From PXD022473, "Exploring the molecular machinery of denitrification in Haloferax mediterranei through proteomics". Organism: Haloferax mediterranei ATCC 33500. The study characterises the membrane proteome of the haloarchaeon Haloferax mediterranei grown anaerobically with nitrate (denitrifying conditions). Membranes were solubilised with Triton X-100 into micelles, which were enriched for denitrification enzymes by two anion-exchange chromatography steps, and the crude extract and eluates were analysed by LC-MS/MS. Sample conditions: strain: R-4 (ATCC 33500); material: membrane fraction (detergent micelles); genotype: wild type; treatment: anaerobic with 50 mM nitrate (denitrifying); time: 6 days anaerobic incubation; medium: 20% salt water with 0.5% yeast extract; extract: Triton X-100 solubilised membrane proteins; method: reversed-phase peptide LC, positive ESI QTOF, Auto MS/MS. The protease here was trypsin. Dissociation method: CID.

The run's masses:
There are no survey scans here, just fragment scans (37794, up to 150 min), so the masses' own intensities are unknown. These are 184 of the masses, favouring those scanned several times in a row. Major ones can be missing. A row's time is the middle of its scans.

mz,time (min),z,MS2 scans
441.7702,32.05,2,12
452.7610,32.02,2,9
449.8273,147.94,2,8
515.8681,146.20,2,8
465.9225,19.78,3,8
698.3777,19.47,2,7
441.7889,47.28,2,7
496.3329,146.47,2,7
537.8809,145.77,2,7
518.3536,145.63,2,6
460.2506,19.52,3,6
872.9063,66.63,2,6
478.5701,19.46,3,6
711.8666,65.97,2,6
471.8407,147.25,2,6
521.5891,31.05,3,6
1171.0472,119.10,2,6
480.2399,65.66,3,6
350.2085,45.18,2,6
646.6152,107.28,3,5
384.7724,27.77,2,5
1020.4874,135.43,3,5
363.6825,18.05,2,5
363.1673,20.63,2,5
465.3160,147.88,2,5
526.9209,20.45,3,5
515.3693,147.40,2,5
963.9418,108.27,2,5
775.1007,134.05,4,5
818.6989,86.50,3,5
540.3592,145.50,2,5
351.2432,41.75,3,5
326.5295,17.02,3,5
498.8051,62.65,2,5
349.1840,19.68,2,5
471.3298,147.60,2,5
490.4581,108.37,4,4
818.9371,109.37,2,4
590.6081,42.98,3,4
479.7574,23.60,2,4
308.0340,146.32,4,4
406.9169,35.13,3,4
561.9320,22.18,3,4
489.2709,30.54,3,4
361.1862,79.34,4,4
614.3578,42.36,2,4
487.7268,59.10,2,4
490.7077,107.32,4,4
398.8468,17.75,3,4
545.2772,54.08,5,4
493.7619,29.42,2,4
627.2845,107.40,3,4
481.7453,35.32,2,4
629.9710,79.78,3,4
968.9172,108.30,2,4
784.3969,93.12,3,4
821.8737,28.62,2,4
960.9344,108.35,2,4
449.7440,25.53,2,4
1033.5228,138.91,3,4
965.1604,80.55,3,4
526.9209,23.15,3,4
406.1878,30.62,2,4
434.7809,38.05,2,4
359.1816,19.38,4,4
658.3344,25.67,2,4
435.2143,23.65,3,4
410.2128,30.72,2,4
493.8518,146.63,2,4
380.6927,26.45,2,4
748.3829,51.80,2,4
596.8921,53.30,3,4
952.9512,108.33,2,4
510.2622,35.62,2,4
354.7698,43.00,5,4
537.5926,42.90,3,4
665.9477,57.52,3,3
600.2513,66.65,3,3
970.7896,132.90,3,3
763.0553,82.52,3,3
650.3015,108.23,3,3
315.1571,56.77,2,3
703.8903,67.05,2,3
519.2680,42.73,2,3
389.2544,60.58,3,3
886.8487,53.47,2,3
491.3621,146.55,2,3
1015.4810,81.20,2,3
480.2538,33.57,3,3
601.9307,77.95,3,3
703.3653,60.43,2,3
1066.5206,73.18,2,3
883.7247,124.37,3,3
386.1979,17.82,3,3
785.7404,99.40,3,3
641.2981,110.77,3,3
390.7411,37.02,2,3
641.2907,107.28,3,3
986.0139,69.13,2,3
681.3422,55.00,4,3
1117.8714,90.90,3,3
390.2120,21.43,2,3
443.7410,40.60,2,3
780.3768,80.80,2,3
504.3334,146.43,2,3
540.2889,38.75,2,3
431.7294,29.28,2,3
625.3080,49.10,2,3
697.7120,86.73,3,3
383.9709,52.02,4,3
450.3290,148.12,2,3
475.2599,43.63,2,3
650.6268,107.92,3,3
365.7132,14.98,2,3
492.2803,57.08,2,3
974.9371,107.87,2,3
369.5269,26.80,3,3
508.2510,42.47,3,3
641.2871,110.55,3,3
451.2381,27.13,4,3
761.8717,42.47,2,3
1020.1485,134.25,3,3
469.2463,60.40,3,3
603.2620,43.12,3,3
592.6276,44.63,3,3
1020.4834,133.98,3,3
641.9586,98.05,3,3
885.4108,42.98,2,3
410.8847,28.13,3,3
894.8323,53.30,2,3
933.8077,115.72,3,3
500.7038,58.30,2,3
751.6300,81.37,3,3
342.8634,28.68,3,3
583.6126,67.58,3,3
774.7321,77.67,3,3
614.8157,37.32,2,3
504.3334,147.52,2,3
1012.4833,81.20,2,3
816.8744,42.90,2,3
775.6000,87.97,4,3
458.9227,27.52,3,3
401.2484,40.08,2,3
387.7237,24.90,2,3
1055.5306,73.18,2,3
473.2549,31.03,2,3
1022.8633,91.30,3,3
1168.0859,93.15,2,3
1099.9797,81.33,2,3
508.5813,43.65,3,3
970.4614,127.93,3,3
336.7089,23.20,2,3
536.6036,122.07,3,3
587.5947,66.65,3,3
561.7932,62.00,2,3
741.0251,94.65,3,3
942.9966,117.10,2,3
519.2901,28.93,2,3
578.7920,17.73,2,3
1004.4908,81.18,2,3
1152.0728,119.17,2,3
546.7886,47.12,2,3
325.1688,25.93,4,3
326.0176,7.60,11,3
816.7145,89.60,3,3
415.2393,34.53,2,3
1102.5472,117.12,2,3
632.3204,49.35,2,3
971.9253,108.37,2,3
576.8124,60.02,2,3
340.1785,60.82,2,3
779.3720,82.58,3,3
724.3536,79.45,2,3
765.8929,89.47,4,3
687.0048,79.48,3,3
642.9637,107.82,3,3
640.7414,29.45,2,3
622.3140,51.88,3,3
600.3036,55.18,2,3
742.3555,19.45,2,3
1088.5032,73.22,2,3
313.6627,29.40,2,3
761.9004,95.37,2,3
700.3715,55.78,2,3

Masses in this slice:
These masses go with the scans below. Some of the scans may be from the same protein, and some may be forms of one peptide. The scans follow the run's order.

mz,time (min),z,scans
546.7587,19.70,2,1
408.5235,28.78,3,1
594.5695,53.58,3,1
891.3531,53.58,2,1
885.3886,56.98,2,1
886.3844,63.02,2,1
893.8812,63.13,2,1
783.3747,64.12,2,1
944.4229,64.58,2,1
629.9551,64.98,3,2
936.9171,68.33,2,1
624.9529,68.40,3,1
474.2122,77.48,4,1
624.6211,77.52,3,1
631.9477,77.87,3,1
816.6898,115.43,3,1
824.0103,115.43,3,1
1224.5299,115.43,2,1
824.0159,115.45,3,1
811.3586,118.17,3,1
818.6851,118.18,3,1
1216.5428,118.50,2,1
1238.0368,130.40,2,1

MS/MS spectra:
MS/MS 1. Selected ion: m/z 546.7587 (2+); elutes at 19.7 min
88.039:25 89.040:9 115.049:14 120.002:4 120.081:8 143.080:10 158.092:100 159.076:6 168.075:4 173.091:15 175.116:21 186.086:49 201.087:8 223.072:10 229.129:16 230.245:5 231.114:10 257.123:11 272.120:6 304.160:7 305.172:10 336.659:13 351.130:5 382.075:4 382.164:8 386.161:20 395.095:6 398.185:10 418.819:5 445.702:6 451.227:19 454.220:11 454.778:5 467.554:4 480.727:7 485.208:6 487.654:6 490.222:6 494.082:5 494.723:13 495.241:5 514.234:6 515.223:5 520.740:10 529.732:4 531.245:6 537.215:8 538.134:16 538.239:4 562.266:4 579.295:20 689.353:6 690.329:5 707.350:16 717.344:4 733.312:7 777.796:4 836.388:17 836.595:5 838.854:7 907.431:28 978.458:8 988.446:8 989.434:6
Sequences that fit:
- NAAEQQFER 99%
Explained peaks: immonium F (120.08), internal AA (143.08), a2 (158.09), b2-H2O (168.08), internal AE-CO (173.09), y1 (175.12), b2 (186.09), internal AE (201.09), a3 (229.13), b3 (257.12), internal AAE (272.12), y2 (304.16), b4 (386.16), y7-NH3++ (445.70), y3 (451.23), y7++ (454.22), y8-H2O++ (480.73), b5 (514.23), precursor-NH3++ (538.24), y4-NH3 (562.27), y4 (579.30), y5-NH3 (690.33), y5 (707.35), y6 (836.39), y7 (907.43), y8 (978.46)

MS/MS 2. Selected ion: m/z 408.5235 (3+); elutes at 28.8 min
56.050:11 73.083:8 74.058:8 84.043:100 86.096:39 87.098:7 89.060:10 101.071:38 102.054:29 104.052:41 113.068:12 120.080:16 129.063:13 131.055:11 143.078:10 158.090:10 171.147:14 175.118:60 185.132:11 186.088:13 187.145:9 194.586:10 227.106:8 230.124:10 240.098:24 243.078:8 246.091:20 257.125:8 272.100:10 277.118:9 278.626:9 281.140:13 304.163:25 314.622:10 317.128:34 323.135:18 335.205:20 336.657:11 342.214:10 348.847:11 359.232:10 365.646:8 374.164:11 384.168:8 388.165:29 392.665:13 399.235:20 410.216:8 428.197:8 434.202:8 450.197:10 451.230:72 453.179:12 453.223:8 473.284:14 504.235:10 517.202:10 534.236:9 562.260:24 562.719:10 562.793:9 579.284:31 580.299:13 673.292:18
Against scan 1, this peptide measures about 131.05 Da heavier. The peaks in common include scan 1's y1, y2, y3 and y4. Shifted by that mass: that scan's b2 to 317.13 (b3 here), b3 to 388.17 (b4 here), b4 to 517.20 (b5 here).
Sequences that fit:
- MNAAEQQFER 99%
Explained peaks: immonium E-H2O (84.04), immonium Q (101.07), immonium E (102.05), immonium M (104.05), immonium F (120.08), y1-NH3 (158.09), y1 (175.12), b2 (246.09), internal NAA (257.13), y4-H2O++ (281.14), y2 (304.16), b3 (317.13), b4 (388.17), y3-NH3 (434.20), y3 (451.23), b5 (517.20), y4-NH3 (562.26), y4 (579.28)

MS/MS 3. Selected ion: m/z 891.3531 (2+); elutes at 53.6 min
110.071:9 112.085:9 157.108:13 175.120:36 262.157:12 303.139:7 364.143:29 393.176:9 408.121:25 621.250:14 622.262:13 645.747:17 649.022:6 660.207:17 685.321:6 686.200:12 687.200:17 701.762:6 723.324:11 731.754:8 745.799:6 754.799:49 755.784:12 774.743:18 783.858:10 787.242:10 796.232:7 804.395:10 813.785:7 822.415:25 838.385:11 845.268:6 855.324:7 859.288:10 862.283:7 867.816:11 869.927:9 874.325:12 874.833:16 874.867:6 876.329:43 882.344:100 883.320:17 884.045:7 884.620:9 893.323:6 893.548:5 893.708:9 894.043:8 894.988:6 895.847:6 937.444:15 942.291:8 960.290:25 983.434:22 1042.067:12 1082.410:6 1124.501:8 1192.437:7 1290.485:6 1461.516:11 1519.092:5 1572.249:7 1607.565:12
Sequences that fit:
- ASDAFEGEDVSANEFR with a calcium ion in place of two protons (+37.947 Da); the site is not settled 25%
Explained peaks: y1-H2O (157.11), y1 (175.12), b6 (621.25), y11++ (645.75), y13-H2O++ (745.80), y13++ (754.80), y7-H2O (804.40), y7 (822.42), b8 (845.27), precursor-H2O++ (882.34), y8 (937.44), b9-H2O (942.29), b9 (960.29), y11 (1290.49), b15 (1607.57)

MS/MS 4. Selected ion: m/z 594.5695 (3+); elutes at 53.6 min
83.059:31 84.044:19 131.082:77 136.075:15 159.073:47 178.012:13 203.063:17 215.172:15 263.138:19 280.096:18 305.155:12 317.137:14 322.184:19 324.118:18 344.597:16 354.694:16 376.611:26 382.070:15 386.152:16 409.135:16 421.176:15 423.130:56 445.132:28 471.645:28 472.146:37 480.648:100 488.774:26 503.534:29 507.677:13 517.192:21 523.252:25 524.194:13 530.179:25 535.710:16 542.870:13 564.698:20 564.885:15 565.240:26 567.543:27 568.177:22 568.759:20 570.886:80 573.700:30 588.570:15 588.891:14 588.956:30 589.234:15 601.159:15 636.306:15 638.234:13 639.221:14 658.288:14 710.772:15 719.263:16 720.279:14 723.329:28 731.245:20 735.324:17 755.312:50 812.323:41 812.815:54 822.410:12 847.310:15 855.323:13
Sequences that fit:
- ASDAFEGEDVSANEFR, carrying a calcium ion in place of two protons (+37.947 Da) at an undetermined site 40%
Explained peaks: immonium E-H2O (84.04), a2 (131.08), b2 (159.07), y2-NH3 (305.16), y2 (322.18), y13+++ (503.53), y15+++ (570.89), precursor-H2O+++ (588.57), precursor-NH3+++ (588.89), y5 (636.31), y12-NH3++ (710.77), y6 (723.33), y14++ (812.32), y7 (822.41), y15-NH3++ (847.31)

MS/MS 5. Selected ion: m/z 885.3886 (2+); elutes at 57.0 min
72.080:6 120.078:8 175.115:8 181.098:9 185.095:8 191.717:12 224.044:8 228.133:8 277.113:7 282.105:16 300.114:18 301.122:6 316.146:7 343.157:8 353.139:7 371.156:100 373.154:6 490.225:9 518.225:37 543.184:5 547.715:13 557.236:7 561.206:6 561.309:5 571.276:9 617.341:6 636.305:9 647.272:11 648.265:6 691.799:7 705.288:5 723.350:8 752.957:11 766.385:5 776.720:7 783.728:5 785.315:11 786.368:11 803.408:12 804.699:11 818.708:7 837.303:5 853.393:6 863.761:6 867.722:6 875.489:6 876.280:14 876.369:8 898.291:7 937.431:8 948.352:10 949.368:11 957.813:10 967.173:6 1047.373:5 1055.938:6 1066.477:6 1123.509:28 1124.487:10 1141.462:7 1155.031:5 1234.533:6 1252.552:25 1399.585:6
Sequences that fit:
- [+26.0157]-ASDAFEGEDVSANEFR 90%
Explained peaks: immonium V (72.08), b2 (185.10), b3-H2O (282.11), b3 (300.11), b4-H2O (353.14), b4 (371.16), b5 (518.23), y5 (636.31), b6 (647.27), y12-NH3++ (691.80), y6 (723.35), precursor-H2O++ (876.37), y8 (937.43), b9 (948.35), y9 (1066.48), y10 (1123.51), y11-H2O (1234.53), y11 (1252.55), y12 (1399.59)

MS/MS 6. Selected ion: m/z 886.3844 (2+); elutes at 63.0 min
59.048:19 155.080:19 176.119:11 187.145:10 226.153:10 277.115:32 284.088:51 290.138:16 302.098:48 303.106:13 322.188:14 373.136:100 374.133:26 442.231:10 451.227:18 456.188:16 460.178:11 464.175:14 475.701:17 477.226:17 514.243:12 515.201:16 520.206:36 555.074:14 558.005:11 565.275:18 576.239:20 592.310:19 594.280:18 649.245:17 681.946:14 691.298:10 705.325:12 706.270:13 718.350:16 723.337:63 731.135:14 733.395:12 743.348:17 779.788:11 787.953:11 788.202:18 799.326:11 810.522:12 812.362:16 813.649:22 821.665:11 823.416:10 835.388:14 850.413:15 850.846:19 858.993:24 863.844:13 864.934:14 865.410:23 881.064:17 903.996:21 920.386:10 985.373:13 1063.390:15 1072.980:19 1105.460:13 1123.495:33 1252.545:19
Compared with scan 5, the neutral mass is about 1.99 Da heavier. The peaks in common include scan 5's y6, y10 and y11. Shifted by that mass: that scan's b3 to 302.10, b5 to 520.21.
Sequences that fit:
- [+27.9949]-ASDAFEGEDVSANEFR 90%
Explained peaks: b3-H2O (284.09), b3 (302.10), y2 (322.19), b4 (373.14), y3 (451.23), b5 (520.21), y4 (565.28), b6 (649.25), y12-H2O++ (691.30), y6-H2O (705.33), b7 (706.27), y6 (723.34), y10 (1123.50), y11 (1252.55)

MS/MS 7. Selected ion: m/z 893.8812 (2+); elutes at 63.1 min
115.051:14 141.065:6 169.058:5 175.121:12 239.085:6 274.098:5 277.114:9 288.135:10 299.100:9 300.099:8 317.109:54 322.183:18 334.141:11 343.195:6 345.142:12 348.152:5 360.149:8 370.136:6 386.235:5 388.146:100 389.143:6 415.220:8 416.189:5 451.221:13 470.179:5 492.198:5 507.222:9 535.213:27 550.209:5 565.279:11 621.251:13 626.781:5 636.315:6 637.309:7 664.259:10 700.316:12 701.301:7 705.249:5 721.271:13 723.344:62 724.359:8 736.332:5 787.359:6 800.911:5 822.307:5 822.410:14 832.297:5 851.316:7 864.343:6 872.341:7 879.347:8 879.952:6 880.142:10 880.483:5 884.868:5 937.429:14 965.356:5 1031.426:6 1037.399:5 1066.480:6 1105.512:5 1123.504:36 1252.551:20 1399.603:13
Against scan 6, this peptide measures about 14.99 Da heavier. The peaks in common include that scan's y2, y3, y4, y6, y10 and y11. Shifted by that mass: that scan's b5 to 535.21, b7 to 721.27.
Sequences that fit:
- [+43.0058]-ASDAFEGEDVSANEFR 90%
Explained peaks: b1 (115.05), y1 (175.12), b3-H2O (299.10), b3 (317.11), y2 (322.18), internal DAF (334.14), b4-H2O (370.14), b4 (388.15), y3 (451.22), a5 (507.22), b5 (535.21), y4 (565.28), y11++ (626.78), y5 (636.32), b6 (664.26), y12++ (700.32), b7 (721.27), y6 (723.34), y7 (822.41), b8-H2O (832.30), precursor-H2O++ (884.87), y8 (937.43), b9 (965.36), y9 (1066.48), y10-H2O (1105.51), y10 (1123.50), y11 (1252.55), y12 (1399.60)

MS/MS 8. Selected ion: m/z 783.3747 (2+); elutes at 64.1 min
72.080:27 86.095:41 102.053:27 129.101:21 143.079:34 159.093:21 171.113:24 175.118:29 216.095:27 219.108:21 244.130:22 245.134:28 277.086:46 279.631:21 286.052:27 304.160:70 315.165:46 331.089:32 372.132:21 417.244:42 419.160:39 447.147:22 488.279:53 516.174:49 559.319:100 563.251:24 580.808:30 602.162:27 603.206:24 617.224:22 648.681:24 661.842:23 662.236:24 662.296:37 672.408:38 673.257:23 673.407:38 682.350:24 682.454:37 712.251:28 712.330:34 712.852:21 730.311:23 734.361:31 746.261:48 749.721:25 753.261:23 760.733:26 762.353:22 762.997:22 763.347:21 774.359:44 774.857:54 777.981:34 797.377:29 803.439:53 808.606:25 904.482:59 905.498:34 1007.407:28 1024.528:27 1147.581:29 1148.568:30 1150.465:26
Sequences that fit:
- AAEM[+15.9949]NETMLAALER 99%
Explained peaks: immonium L/I (86.10), immonium E (102.05), b2 (143.08), y1 (175.12), a3 (244.13), internal EM[+15.9949] (277.09), y2 (304.16), y3 (417.24), b4 (419.16), y4 (488.28), b5-NH3 (516.17), y5 (559.32), b6 (662.24), y6 (672.41), y12++ (712.33), b7-NH3 (746.26), precursor-H2O++ (774.36), precursor-NH3++ (774.86), y7 (803.44), y8 (904.48), b9 (1007.41), y10 (1147.58)

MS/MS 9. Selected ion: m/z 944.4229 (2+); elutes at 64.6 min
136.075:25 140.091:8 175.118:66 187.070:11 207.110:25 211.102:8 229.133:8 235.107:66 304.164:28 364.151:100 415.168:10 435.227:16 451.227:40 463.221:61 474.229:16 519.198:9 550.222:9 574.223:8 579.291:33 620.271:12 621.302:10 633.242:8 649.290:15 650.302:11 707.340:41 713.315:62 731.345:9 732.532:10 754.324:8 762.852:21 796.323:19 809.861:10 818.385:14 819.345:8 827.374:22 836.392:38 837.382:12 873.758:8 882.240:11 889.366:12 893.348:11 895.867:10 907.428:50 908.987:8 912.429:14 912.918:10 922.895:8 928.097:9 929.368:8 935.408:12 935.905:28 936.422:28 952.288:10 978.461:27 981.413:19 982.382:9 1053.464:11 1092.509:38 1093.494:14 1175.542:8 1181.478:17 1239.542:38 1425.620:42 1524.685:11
Compared with scan 2, this peptide measures about 664.28 Da heavier. Shared peaks include that scan's y1, y2, y3 and y4. Shifted by that mass: that scan's b3 to 981.41 (b8 here), b5 to 1181.48 (b10 here).
Sequences that fit:
- AYEVWM[+15.9949]NAAEQQFER 99%
Explained peaks: immonium Y (136.08), y1 (175.12), a2 (207.11), b2 (235.11), y2 (304.16), b3 (364.15), a4 (435.23), y3 (451.23), b4 (463.22), internal WM[+15.9949]NA (519.20), y4 (579.29), y10++ (620.27), a5 (621.30), b5 (649.29), y5 (707.34), y11++ (713.32), y12-NH3++ (754.32), y12++ (762.85), b6 (796.32), y6-H2O (818.39), y13++ (827.37), y6 (836.39), b7-NH3 (893.35), y7 (907.43), precursor-H2O++ (935.41), precursor-NH3++ (935.91), y8 (978.46), b8 (981.41), y9 (1092.51), y10-CH4SO (1175.54), b10 (1181.48), y10 (1239.54), y11 (1425.62), y12 (1524.69)

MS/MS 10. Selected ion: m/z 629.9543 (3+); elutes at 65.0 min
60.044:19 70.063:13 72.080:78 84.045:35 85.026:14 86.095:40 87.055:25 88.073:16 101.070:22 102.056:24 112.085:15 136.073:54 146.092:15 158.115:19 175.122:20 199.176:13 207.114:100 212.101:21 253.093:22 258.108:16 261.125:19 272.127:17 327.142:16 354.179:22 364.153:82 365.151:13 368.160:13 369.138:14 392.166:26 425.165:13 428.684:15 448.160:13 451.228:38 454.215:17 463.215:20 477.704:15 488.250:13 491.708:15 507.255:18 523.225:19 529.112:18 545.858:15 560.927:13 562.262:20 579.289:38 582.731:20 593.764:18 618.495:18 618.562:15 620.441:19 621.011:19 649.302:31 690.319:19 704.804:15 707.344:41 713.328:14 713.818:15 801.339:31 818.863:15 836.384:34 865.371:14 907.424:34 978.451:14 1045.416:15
Same neutral mass as scan 9, at another charge and at about the same time. The peaks in common include scan 9's y1, y3, y4, y5, y6, y7, y8 and y11++.
Sequences that fit:
- AYEVWM[+15.9949]NAAEQQFER 99%
Explained peaks: immonium V (72.08), immonium E-H2O (84.05), immonium N (87.06), immonium Q (101.07), immonium E (102.06), immonium R-NH3 (112.09), immonium Y (136.07), y1 (175.12), a2 (207.11), internal EQ (258.11), y5++ (354.18), b3 (364.15), internal WM[+15.9949]N (448.16), y3 (451.23), y7++ (454.22), b4 (463.22), y4-NH3 (562.26), y4 (579.29), b5 (649.30), y5-NH3 (690.32), y11-NH3++ (704.80), y5 (707.34), y11++ (713.33), y13-NH3++ (818.86), y6 (836.38), y7 (907.42), y8 (978.45)

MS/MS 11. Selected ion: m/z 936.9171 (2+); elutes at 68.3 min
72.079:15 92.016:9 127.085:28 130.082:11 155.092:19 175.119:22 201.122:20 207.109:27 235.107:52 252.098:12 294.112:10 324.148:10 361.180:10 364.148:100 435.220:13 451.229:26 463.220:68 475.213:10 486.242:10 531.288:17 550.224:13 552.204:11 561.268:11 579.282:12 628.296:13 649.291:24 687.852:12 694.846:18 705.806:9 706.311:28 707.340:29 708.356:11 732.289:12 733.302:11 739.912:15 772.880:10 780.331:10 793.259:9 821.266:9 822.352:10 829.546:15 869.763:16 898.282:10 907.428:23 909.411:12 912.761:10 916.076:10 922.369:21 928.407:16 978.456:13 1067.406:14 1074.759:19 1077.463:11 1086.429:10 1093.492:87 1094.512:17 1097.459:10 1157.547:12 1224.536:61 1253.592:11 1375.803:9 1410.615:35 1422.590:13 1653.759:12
Compared with scan 9, the neutral mass is about 15.01 Da lighter. The peaks in common include scan 9's b4, b5, y1, y3, y4, y5, y7 and y8. Shifted by that mass, divided by the ion's charge: that scan's y10 to 1224.54, y11 to 1410.62, y11++ to 705.81.
Sequences that fit:
- AYEVWMN[+0.9840]AAEQQFER 99%
Explained peaks: immonium V (72.08), y1 (175.12), a2 (207.11), b2 (235.11), b3 (364.15), a4 (435.22), y3 (451.23), b4 (463.22), y4-H2O (561.27), y4 (579.28), b5 (649.29), y11++ (705.81), y5 (707.34), b6 (780.33), y7 (907.43), precursor-NH3++ (928.41), y8 (978.46), y9 (1093.49), y10 (1224.54), y11 (1410.62), b12 (1422.59)

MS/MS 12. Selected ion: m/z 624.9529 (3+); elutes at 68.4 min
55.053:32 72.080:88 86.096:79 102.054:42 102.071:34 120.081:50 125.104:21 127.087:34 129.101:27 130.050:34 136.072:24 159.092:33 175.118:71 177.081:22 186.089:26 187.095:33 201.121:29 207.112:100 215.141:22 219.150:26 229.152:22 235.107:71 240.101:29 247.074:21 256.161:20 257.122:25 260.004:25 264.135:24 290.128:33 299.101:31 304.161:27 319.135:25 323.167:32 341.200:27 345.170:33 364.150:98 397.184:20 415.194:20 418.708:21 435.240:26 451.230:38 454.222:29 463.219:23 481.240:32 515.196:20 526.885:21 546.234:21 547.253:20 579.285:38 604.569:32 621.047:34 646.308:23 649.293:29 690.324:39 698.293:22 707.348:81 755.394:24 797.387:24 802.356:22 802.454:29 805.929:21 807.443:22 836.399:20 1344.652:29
Sequences that fit:
- AYEVWMNAAEQQFER with an M+1 precursor 85%
Explained peaks: immonium V (72.08), immonium E (102.05), immonium F (120.08), immonium W (159.09), y1 (175.12), a2 (207.11), b2 (235.11), internal QQ (257.12), y2 (304.16), y5-H2O++ (345.17), b3 (364.15), internal EVW-H2O (397.18), internal EVW (415.19), y3 (451.23), y7++ (454.22), b4 (463.22), internal EVWM (546.23), y4 (579.29), b5 (649.29), y5-NH3 (690.32), y5 (707.35), y6 (836.40)

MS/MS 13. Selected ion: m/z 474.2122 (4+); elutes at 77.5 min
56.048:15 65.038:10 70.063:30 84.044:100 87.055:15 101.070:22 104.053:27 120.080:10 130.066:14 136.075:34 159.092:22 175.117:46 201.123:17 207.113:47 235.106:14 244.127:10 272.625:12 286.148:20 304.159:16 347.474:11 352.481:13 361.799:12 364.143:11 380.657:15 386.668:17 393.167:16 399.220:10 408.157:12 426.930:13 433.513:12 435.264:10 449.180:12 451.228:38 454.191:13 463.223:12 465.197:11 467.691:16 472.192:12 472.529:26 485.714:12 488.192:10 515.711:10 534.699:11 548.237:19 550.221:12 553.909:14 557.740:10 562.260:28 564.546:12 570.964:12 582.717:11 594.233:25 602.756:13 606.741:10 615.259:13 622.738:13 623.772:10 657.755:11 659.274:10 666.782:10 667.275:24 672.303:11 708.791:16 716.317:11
Compared with scan 10, the neutral mass is about 5.98 Da heavier. Recurring here: scan 10's b3, b4, y1 and y3. Moved by the same mass, divided by the ion's charge: that scan's y11++ to 716.32.
Sequences that fit:
- AYEVWMNAAEQQFER, carrying a sodium ion in place of a proton (+21.982 Da) at an undetermined site 90%
Explained peaks: immonium E-H2O (84.04), immonium N (87.06), immonium Q (101.07), immonium M (104.05), immonium F (120.08), immonium Y (136.08), immonium W (159.09), y1 (175.12), a2 (207.11), b2 (235.11), y2-H2O (286.15), y2 (304.16), b3 (364.14), y3 (451.23), b4 (463.22), y7++ (465.20), y9++ (557.74), y4-NH3 (562.26), y11++ (716.32)

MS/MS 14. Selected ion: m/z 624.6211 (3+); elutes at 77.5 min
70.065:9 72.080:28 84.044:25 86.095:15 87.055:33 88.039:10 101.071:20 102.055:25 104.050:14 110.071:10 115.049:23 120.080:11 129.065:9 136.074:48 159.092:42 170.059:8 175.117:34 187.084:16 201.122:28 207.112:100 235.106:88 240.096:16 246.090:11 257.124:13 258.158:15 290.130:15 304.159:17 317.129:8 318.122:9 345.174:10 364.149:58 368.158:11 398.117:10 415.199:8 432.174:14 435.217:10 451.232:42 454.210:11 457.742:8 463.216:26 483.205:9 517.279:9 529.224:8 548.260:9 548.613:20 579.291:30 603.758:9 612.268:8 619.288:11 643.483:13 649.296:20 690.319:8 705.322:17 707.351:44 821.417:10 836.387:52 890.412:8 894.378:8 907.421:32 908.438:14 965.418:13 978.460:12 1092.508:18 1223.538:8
Against scan 11, the neutral mass is about 0.98 Da lighter. Shared peaks include scan 11's b4, b5, y1, y3, y4, y5, y7 and y8. Moved by the same mass, divided by the ion's charge: that scan's y9 to 1092.51, y10 to 1223.54, y11++ to 705.32.
Sequences that fit:
- AYEVWMNAAEQQFER 99%
Explained peaks: immonium V (72.08), immonium E-H2O (84.04), immonium N (87.06), immonium Q (101.07), immonium E (102.06), immonium M (104.05), immonium F (120.08), immonium Y (136.07), immonium W (159.09), y1 (175.12), a2 (207.11), b2 (235.11), internal MN (246.09), internal QQ (257.12), y2 (304.16), internal MNA (317.13), y5-H2O++ (345.17), b3 (364.15), internal EVW (415.20), y3 (451.23), y7++ (454.21), b4 (463.22), y4 (579.29), y10-NH3++ (603.76), y10++ (612.27), b5 (649.30), y5-NH3 (690.32), y11++ (705.32), y5 (707.35), y6 (836.39), y7-NH3 (890.41), b7 (894.38), y7 (907.42), b8 (965.42), y8 (978.46), y9 (1092.51), y10 (1223.54)

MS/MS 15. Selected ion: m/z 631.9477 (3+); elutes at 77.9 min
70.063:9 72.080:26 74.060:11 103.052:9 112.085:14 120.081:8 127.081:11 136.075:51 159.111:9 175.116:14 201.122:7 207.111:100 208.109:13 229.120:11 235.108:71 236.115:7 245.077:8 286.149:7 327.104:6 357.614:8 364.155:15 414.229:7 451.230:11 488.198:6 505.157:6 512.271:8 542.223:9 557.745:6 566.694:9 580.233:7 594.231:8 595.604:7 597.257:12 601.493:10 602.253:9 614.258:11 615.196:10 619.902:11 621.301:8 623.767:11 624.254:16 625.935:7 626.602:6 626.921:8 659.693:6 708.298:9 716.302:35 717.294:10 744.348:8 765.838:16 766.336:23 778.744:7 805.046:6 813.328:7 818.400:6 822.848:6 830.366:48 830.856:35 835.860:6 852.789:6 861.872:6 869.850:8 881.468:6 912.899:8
The same neutral mass and time as scan 13, whose b2, y3, y9++ and y11++ recur. So it is probably the same peptide, though this scan can't settle it alone.
Sequences that fit: no reliable match

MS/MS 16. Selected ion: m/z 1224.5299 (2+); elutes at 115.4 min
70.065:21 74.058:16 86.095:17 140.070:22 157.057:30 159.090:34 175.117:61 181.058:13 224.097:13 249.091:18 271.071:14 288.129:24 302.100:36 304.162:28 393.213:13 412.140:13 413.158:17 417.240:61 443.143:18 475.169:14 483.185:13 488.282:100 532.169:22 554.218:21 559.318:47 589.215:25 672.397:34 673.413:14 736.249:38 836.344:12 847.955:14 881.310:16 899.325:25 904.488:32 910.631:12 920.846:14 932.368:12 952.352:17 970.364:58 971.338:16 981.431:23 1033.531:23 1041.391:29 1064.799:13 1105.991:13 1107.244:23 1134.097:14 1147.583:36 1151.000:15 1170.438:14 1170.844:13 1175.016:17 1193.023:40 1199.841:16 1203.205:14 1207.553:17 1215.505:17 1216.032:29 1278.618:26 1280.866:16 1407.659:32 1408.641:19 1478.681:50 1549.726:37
Against scan 8, this peptide measures about 882.31 Da heavier. The peaks in common include that scan's y1, y2, y3, y4, y5, y6, y8 and y10.
Sequences that fit:
- GDEWTM[+15.9949]YAAEMNETMLAALER 99%
Explained peaks: immonium L/I (86.10), immonium W (159.09), y1 (175.12), internal TM[+15.9949] (249.09), b3 (302.10), y2 (304.16), y3 (417.24), y4 (488.28), y5 (559.32), b5 (589.22), y6 (672.40), b6 (736.25), b7-H2O (881.31), b7 (899.33), y8 (904.49), b8-H2O (952.35), b8 (970.36), y9 (1033.53), b9 (1041.39), y10 (1147.58), b10 (1170.44), precursor-H2O++ (1215.51), precursor-NH3++ (1216.03), y11 (1278.62), y12 (1407.66), y13 (1478.68), y14 (1549.73)

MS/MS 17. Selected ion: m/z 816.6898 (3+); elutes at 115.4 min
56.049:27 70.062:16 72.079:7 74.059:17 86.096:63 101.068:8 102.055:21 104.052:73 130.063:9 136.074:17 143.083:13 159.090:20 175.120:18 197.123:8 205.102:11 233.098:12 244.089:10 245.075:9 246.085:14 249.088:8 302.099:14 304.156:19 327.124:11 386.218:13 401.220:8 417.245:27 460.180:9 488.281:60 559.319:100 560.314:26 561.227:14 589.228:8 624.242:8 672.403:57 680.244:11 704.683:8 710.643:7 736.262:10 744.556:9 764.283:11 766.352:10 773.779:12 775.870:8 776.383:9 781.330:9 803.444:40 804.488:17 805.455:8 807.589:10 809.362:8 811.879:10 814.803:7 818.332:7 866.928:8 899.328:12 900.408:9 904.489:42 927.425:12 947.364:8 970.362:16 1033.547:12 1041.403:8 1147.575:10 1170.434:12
The same neutral mass as scan 16, at another charge and at about the same time. Shared peaks include scan 16's y2, y3, y4, y5, y6, y8, y9 and y10.
Sequences that fit:
- GDEWTM[+15.9949]YAAEMNETMLAALER 99%
Explained peaks: immonium T (74.06), immonium L/I (86.10), immonium E (102.06), immonium M (104.05), immonium Y (136.07), internal AA (143.08), immonium W (159.09), y1 (175.12), internal DE (245.08), internal TM[+15.9949] (249.09), b3 (302.10), y2 (304.16), y3 (417.25), y4 (488.28), y5 (559.32), a5 (561.23), b5 (589.23), y6 (672.40), b6 (736.26), y14-H2O++ (766.35), y7 (803.44), b7 (899.33), y8 (904.49), b8 (970.36), y9 (1033.55), b9 (1041.40), y10 (1147.58), b10 (1170.43)

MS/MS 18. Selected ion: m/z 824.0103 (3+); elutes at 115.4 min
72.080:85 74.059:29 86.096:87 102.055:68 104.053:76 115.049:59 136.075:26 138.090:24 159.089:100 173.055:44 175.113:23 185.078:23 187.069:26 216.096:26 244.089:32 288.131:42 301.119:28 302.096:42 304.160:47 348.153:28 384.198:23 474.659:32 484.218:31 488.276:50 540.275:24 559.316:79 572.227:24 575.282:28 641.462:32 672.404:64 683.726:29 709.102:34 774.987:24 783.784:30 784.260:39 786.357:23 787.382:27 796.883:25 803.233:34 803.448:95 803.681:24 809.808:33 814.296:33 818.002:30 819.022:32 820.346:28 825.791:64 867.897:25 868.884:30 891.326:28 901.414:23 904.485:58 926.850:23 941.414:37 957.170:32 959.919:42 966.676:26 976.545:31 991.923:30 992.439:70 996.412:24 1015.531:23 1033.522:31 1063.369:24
Compared with scan 17, the neutral mass is about 21.96 Da heavier. The peaks in common include scan 17's b3, y2, y4, y5, y6, y7 and y8.
Sequences that fit:
- GDEWTM[+15.9949]YAAEMNETMLAALER and a sodium ion in place of a proton (+21.982 Da), position not fixed by the fragments 80%
- GDEWTMYAAEM[+15.9949]NETMLAALER + a sodium ion in place of a proton (+21.982 Da) (site open) 10%
Positional isomers that this scan does not fully resolve.
Explained peaks (top candidate): immonium T (74.06), immonium L/I (86.10), immonium E (102.06), immonium M (104.05), immonium Y (136.08), immonium W (159.09), b2 (173.06), b3 (302.10), y2 (304.16), y4 (488.28), y5 (559.32), y6 (672.40), y14++ (786.36), y7 (803.45), precursor-H2O+++ (818.00), y15++ (867.90), y8 (904.49), y16++ (941.41), y17++ (991.92), y9-H2O (1015.53), y9 (1033.52)

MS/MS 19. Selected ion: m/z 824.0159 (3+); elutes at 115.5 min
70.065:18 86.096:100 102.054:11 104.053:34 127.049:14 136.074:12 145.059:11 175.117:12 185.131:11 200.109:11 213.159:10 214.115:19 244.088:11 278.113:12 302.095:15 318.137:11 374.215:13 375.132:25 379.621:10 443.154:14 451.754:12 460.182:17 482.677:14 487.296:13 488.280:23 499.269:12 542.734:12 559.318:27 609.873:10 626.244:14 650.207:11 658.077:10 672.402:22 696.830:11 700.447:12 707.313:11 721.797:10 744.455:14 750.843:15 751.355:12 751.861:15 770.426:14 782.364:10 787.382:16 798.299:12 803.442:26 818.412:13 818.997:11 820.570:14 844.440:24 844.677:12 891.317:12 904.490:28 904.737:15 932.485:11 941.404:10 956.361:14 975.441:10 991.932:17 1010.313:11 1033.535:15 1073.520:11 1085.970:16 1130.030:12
Against scan 17, this peptide measures about 21.98 Da heavier. Shared peaks include scan 17's b3, y1, y4, y5, y6, y7, y8 and y9.
Sequences that fit:
- GDEWTM[+15.9949]YAAEMNETMLAALER + a sodium ion in place of a proton (+21.982 Da) (site open) 75%
- GDEWTMYAAEM[+15.9949]NETMLAALER and a sodium ion in place of a proton (+21.982 Da), position not fixed by the fragments 15%
Positional isomers that this scan does not fully resolve.
Explained peaks (top candidate): immonium L/I (86.10), immonium E (102.05), immonium M (104.05), immonium Y (136.07), a2 (145.06), y1 (175.12), b3 (302.10), internal MNE (375.13), y4 (488.28), y5 (559.32), y6 (672.40), y13++ (750.84), y7 (803.44), y8 (904.49), y16++ (941.40), y17++ (991.93), y9 (1033.54)

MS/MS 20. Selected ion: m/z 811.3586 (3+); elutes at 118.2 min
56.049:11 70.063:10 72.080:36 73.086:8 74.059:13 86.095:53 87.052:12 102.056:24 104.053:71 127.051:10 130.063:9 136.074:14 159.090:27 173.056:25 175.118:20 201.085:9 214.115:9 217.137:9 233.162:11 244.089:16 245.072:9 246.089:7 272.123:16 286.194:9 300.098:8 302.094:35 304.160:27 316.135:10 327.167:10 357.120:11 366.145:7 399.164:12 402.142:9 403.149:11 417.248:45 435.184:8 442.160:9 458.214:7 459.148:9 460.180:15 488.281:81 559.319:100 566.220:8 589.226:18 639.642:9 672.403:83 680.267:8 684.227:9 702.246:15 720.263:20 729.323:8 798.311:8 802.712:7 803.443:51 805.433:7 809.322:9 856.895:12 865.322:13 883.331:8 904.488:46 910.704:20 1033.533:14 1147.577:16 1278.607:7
Relative to scan 16, the neutral mass is about 15.99 Da lighter. Shared peaks include that scan's y3, y4, y5, y6, y8, y9, y10 and y11. Shifted by that mass: scan 16's b6 to 720.26, b7 to 883.33.
Sequences that fit:
- GDEWTMYAAEMNETMLAALER 99%
Explained peaks: immonium T (74.06), immonium L/I (86.10), immonium E (102.06), immonium M (104.05), immonium Y (136.07), immonium W (159.09), b2 (173.06), y1 (175.12), internal AE (201.09), internal MN (246.09), internal AAE (272.12), b3 (302.09), y2 (304.16), internal MYA (366.15), y3 (417.25), internal YAAE (435.18), y4 (488.28), y5 (559.32), b5 (589.23), y6 (672.40), b6-H2O (702.25), b6 (720.26), y7 (803.44), y15++ (856.90), b7-H2O (865.32), b7 (883.33), y8 (904.49), y9 (1033.53), y10 (1147.58), y11 (1278.61)

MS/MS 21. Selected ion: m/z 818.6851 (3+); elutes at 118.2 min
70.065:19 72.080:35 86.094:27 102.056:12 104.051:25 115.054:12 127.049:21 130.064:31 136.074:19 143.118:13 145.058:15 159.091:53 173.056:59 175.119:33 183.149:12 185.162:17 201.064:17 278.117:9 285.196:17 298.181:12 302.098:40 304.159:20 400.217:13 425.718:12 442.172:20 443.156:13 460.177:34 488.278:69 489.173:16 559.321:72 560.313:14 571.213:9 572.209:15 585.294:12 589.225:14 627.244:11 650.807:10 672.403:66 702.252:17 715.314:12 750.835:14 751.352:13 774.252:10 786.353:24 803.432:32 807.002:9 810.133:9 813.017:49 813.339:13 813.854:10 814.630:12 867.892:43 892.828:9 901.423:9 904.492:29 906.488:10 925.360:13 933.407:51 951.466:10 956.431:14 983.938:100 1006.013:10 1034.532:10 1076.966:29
Sequences that fit: unassigned

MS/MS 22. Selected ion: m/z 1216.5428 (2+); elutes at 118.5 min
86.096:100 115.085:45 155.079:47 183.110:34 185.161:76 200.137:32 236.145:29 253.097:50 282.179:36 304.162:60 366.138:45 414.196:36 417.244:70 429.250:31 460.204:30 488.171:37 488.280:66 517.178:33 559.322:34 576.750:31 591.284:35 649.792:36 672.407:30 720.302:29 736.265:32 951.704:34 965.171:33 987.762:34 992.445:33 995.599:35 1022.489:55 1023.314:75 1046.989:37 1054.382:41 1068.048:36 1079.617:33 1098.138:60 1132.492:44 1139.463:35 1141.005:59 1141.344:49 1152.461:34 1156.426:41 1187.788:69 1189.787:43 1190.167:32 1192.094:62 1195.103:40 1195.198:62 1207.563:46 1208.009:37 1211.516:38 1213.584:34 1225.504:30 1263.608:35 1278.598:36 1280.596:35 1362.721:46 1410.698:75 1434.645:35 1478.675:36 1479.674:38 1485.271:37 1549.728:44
The same neutral mass as scan 20, in a different charge state and at about the same time. Shared peaks include that scan's y2, y3, y4, y5, y6 and y11.
Sequences that fit:
- GDEWTMYAAEMNETMLAALER 90%
Explained peaks: immonium L/I (86.10), y2 (304.16), y3 (417.24), b4 (488.17), y4 (488.28), y5 (559.32), y6 (672.41), precursor-NH3++ (1208.01), y11 (1278.60), y13 (1478.68), y13 isotope (1479.67), y14 (1549.73)

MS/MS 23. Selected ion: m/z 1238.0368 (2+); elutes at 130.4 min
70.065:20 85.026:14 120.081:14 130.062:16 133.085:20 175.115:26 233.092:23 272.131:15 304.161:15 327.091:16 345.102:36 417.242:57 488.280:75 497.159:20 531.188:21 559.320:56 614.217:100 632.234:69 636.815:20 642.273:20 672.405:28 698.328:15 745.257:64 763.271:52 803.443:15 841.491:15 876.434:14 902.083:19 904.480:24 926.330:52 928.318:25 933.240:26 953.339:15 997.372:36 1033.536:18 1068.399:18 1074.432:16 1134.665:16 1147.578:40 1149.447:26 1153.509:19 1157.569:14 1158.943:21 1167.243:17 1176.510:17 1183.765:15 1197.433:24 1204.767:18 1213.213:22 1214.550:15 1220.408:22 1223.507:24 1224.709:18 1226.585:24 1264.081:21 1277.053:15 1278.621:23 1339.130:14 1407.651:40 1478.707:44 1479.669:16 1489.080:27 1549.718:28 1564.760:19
Against scan 22, the neutral mass is about 42.99 Da heavier. Recurring here: scan 22's y2, y3, y4, y5, y6, y11, y13 and y14.
Sequences that fit:
- [+43.0058]-GDEWTMYAAEMNETMLAALER 90%
Explained peaks: y2 (304.16), b3-H2O (327.09), b3 (345.10), y3 (417.24), y4 (488.28), b4 (531.19), y5 (559.32), b5-H2O (614.22), b5 (632.23), y6 (672.41), b6-H2O (745.26), b6 (763.27), y7 (803.44), y8 (904.48), b7 (926.33), b8 (997.37), y9 (1033.54), b9 (1068.40), y10 (1147.58), b10 (1197.43), y11 (1278.62), y12 (1407.65), y13 (1478.71), y14 (1549.72)

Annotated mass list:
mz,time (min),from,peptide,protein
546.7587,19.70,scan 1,NAAEQQFER,phaE
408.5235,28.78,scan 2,MNAAEQQFER,phaE
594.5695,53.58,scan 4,ASDAFEGEDVSANEFR with a calcium ion in place of two protons (+37.947 Da) (unlocalised) (only a guess),"phaE, if the peptide is right"
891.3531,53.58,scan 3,ASDAFEGEDVSANEFR + a calcium ion in place of two protons (+37.947 Da) (site open) (only a guess),"phaE, if the peptide is right"
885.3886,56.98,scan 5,[+26.0157]-ASDAFEGEDVSANEFR,phaE
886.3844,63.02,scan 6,[+27.9949]-ASDAFEGEDVSANEFR,phaE
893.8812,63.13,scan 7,[+43.0058]-ASDAFEGEDVSANEFR,phaE
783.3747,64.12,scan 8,AAEM[+15.9949]NETMLAALER,phaE
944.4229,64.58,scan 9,AYEVWM[+15.9949]NAAEQQFER,phaE
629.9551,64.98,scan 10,AYEVWM[+15.9949]NAAEQQFER,phaE
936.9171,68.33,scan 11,AYEVWMN[+0.9840]AAEQQFER,phaE
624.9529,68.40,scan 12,AYEVWMNAAEQQFER with an M+1 precursor,phaE
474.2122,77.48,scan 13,AYEVWMNAAEQQFER + a sodium ion in place of a proton (+21.982 Da) (site open),phaE
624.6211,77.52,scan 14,AYEVWMNAAEQQFER,phaE
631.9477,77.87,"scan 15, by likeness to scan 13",AYEVWMNAAEQQFER with a sodium ion in place of a proton (+21.982 Da) (unlocalised),phaE
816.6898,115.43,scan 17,GDEWTM[+15.9949]YAAEMNETMLAALER,phaE
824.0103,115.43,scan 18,GDEWTM[+15.9949]YAAEMNETMLAALER with a sodium ion in place of a proton (+21.982 Da); the site is not settled (site uncertain),phaE
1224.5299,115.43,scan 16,GDEWTM[+15.9949]YAAEMNETMLAALER,phaE
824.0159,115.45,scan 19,GDEWTM[+15.9949]YAAEMNETMLAALER + a sodium ion in place of a proton (+21.982 Da) (site open) (site uncertain),phaE
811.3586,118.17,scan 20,GDEWTMYAAEMNETMLAALER,phaE
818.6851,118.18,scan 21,unknown,-
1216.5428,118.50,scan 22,GDEWTMYAAEMNETMLAALER,phaE
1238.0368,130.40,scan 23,[+43.0058]-GDEWTMYAAEMNETMLAALER,phaE

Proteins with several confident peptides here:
- Scans 1, 2, 5, 6, 7, 8, 9, 10, 11, 12, 13, 14, 16, 17, 18, 19, 20, 22 and 23: 6 peptides of Poly(3-hydroxyalkanoate) polymerase subunit PhaE (phaE, I3R9Z3). These scans cover residues 6-26 and 63-93 of its 182 residues. Scans 3 and 4 may belong here too.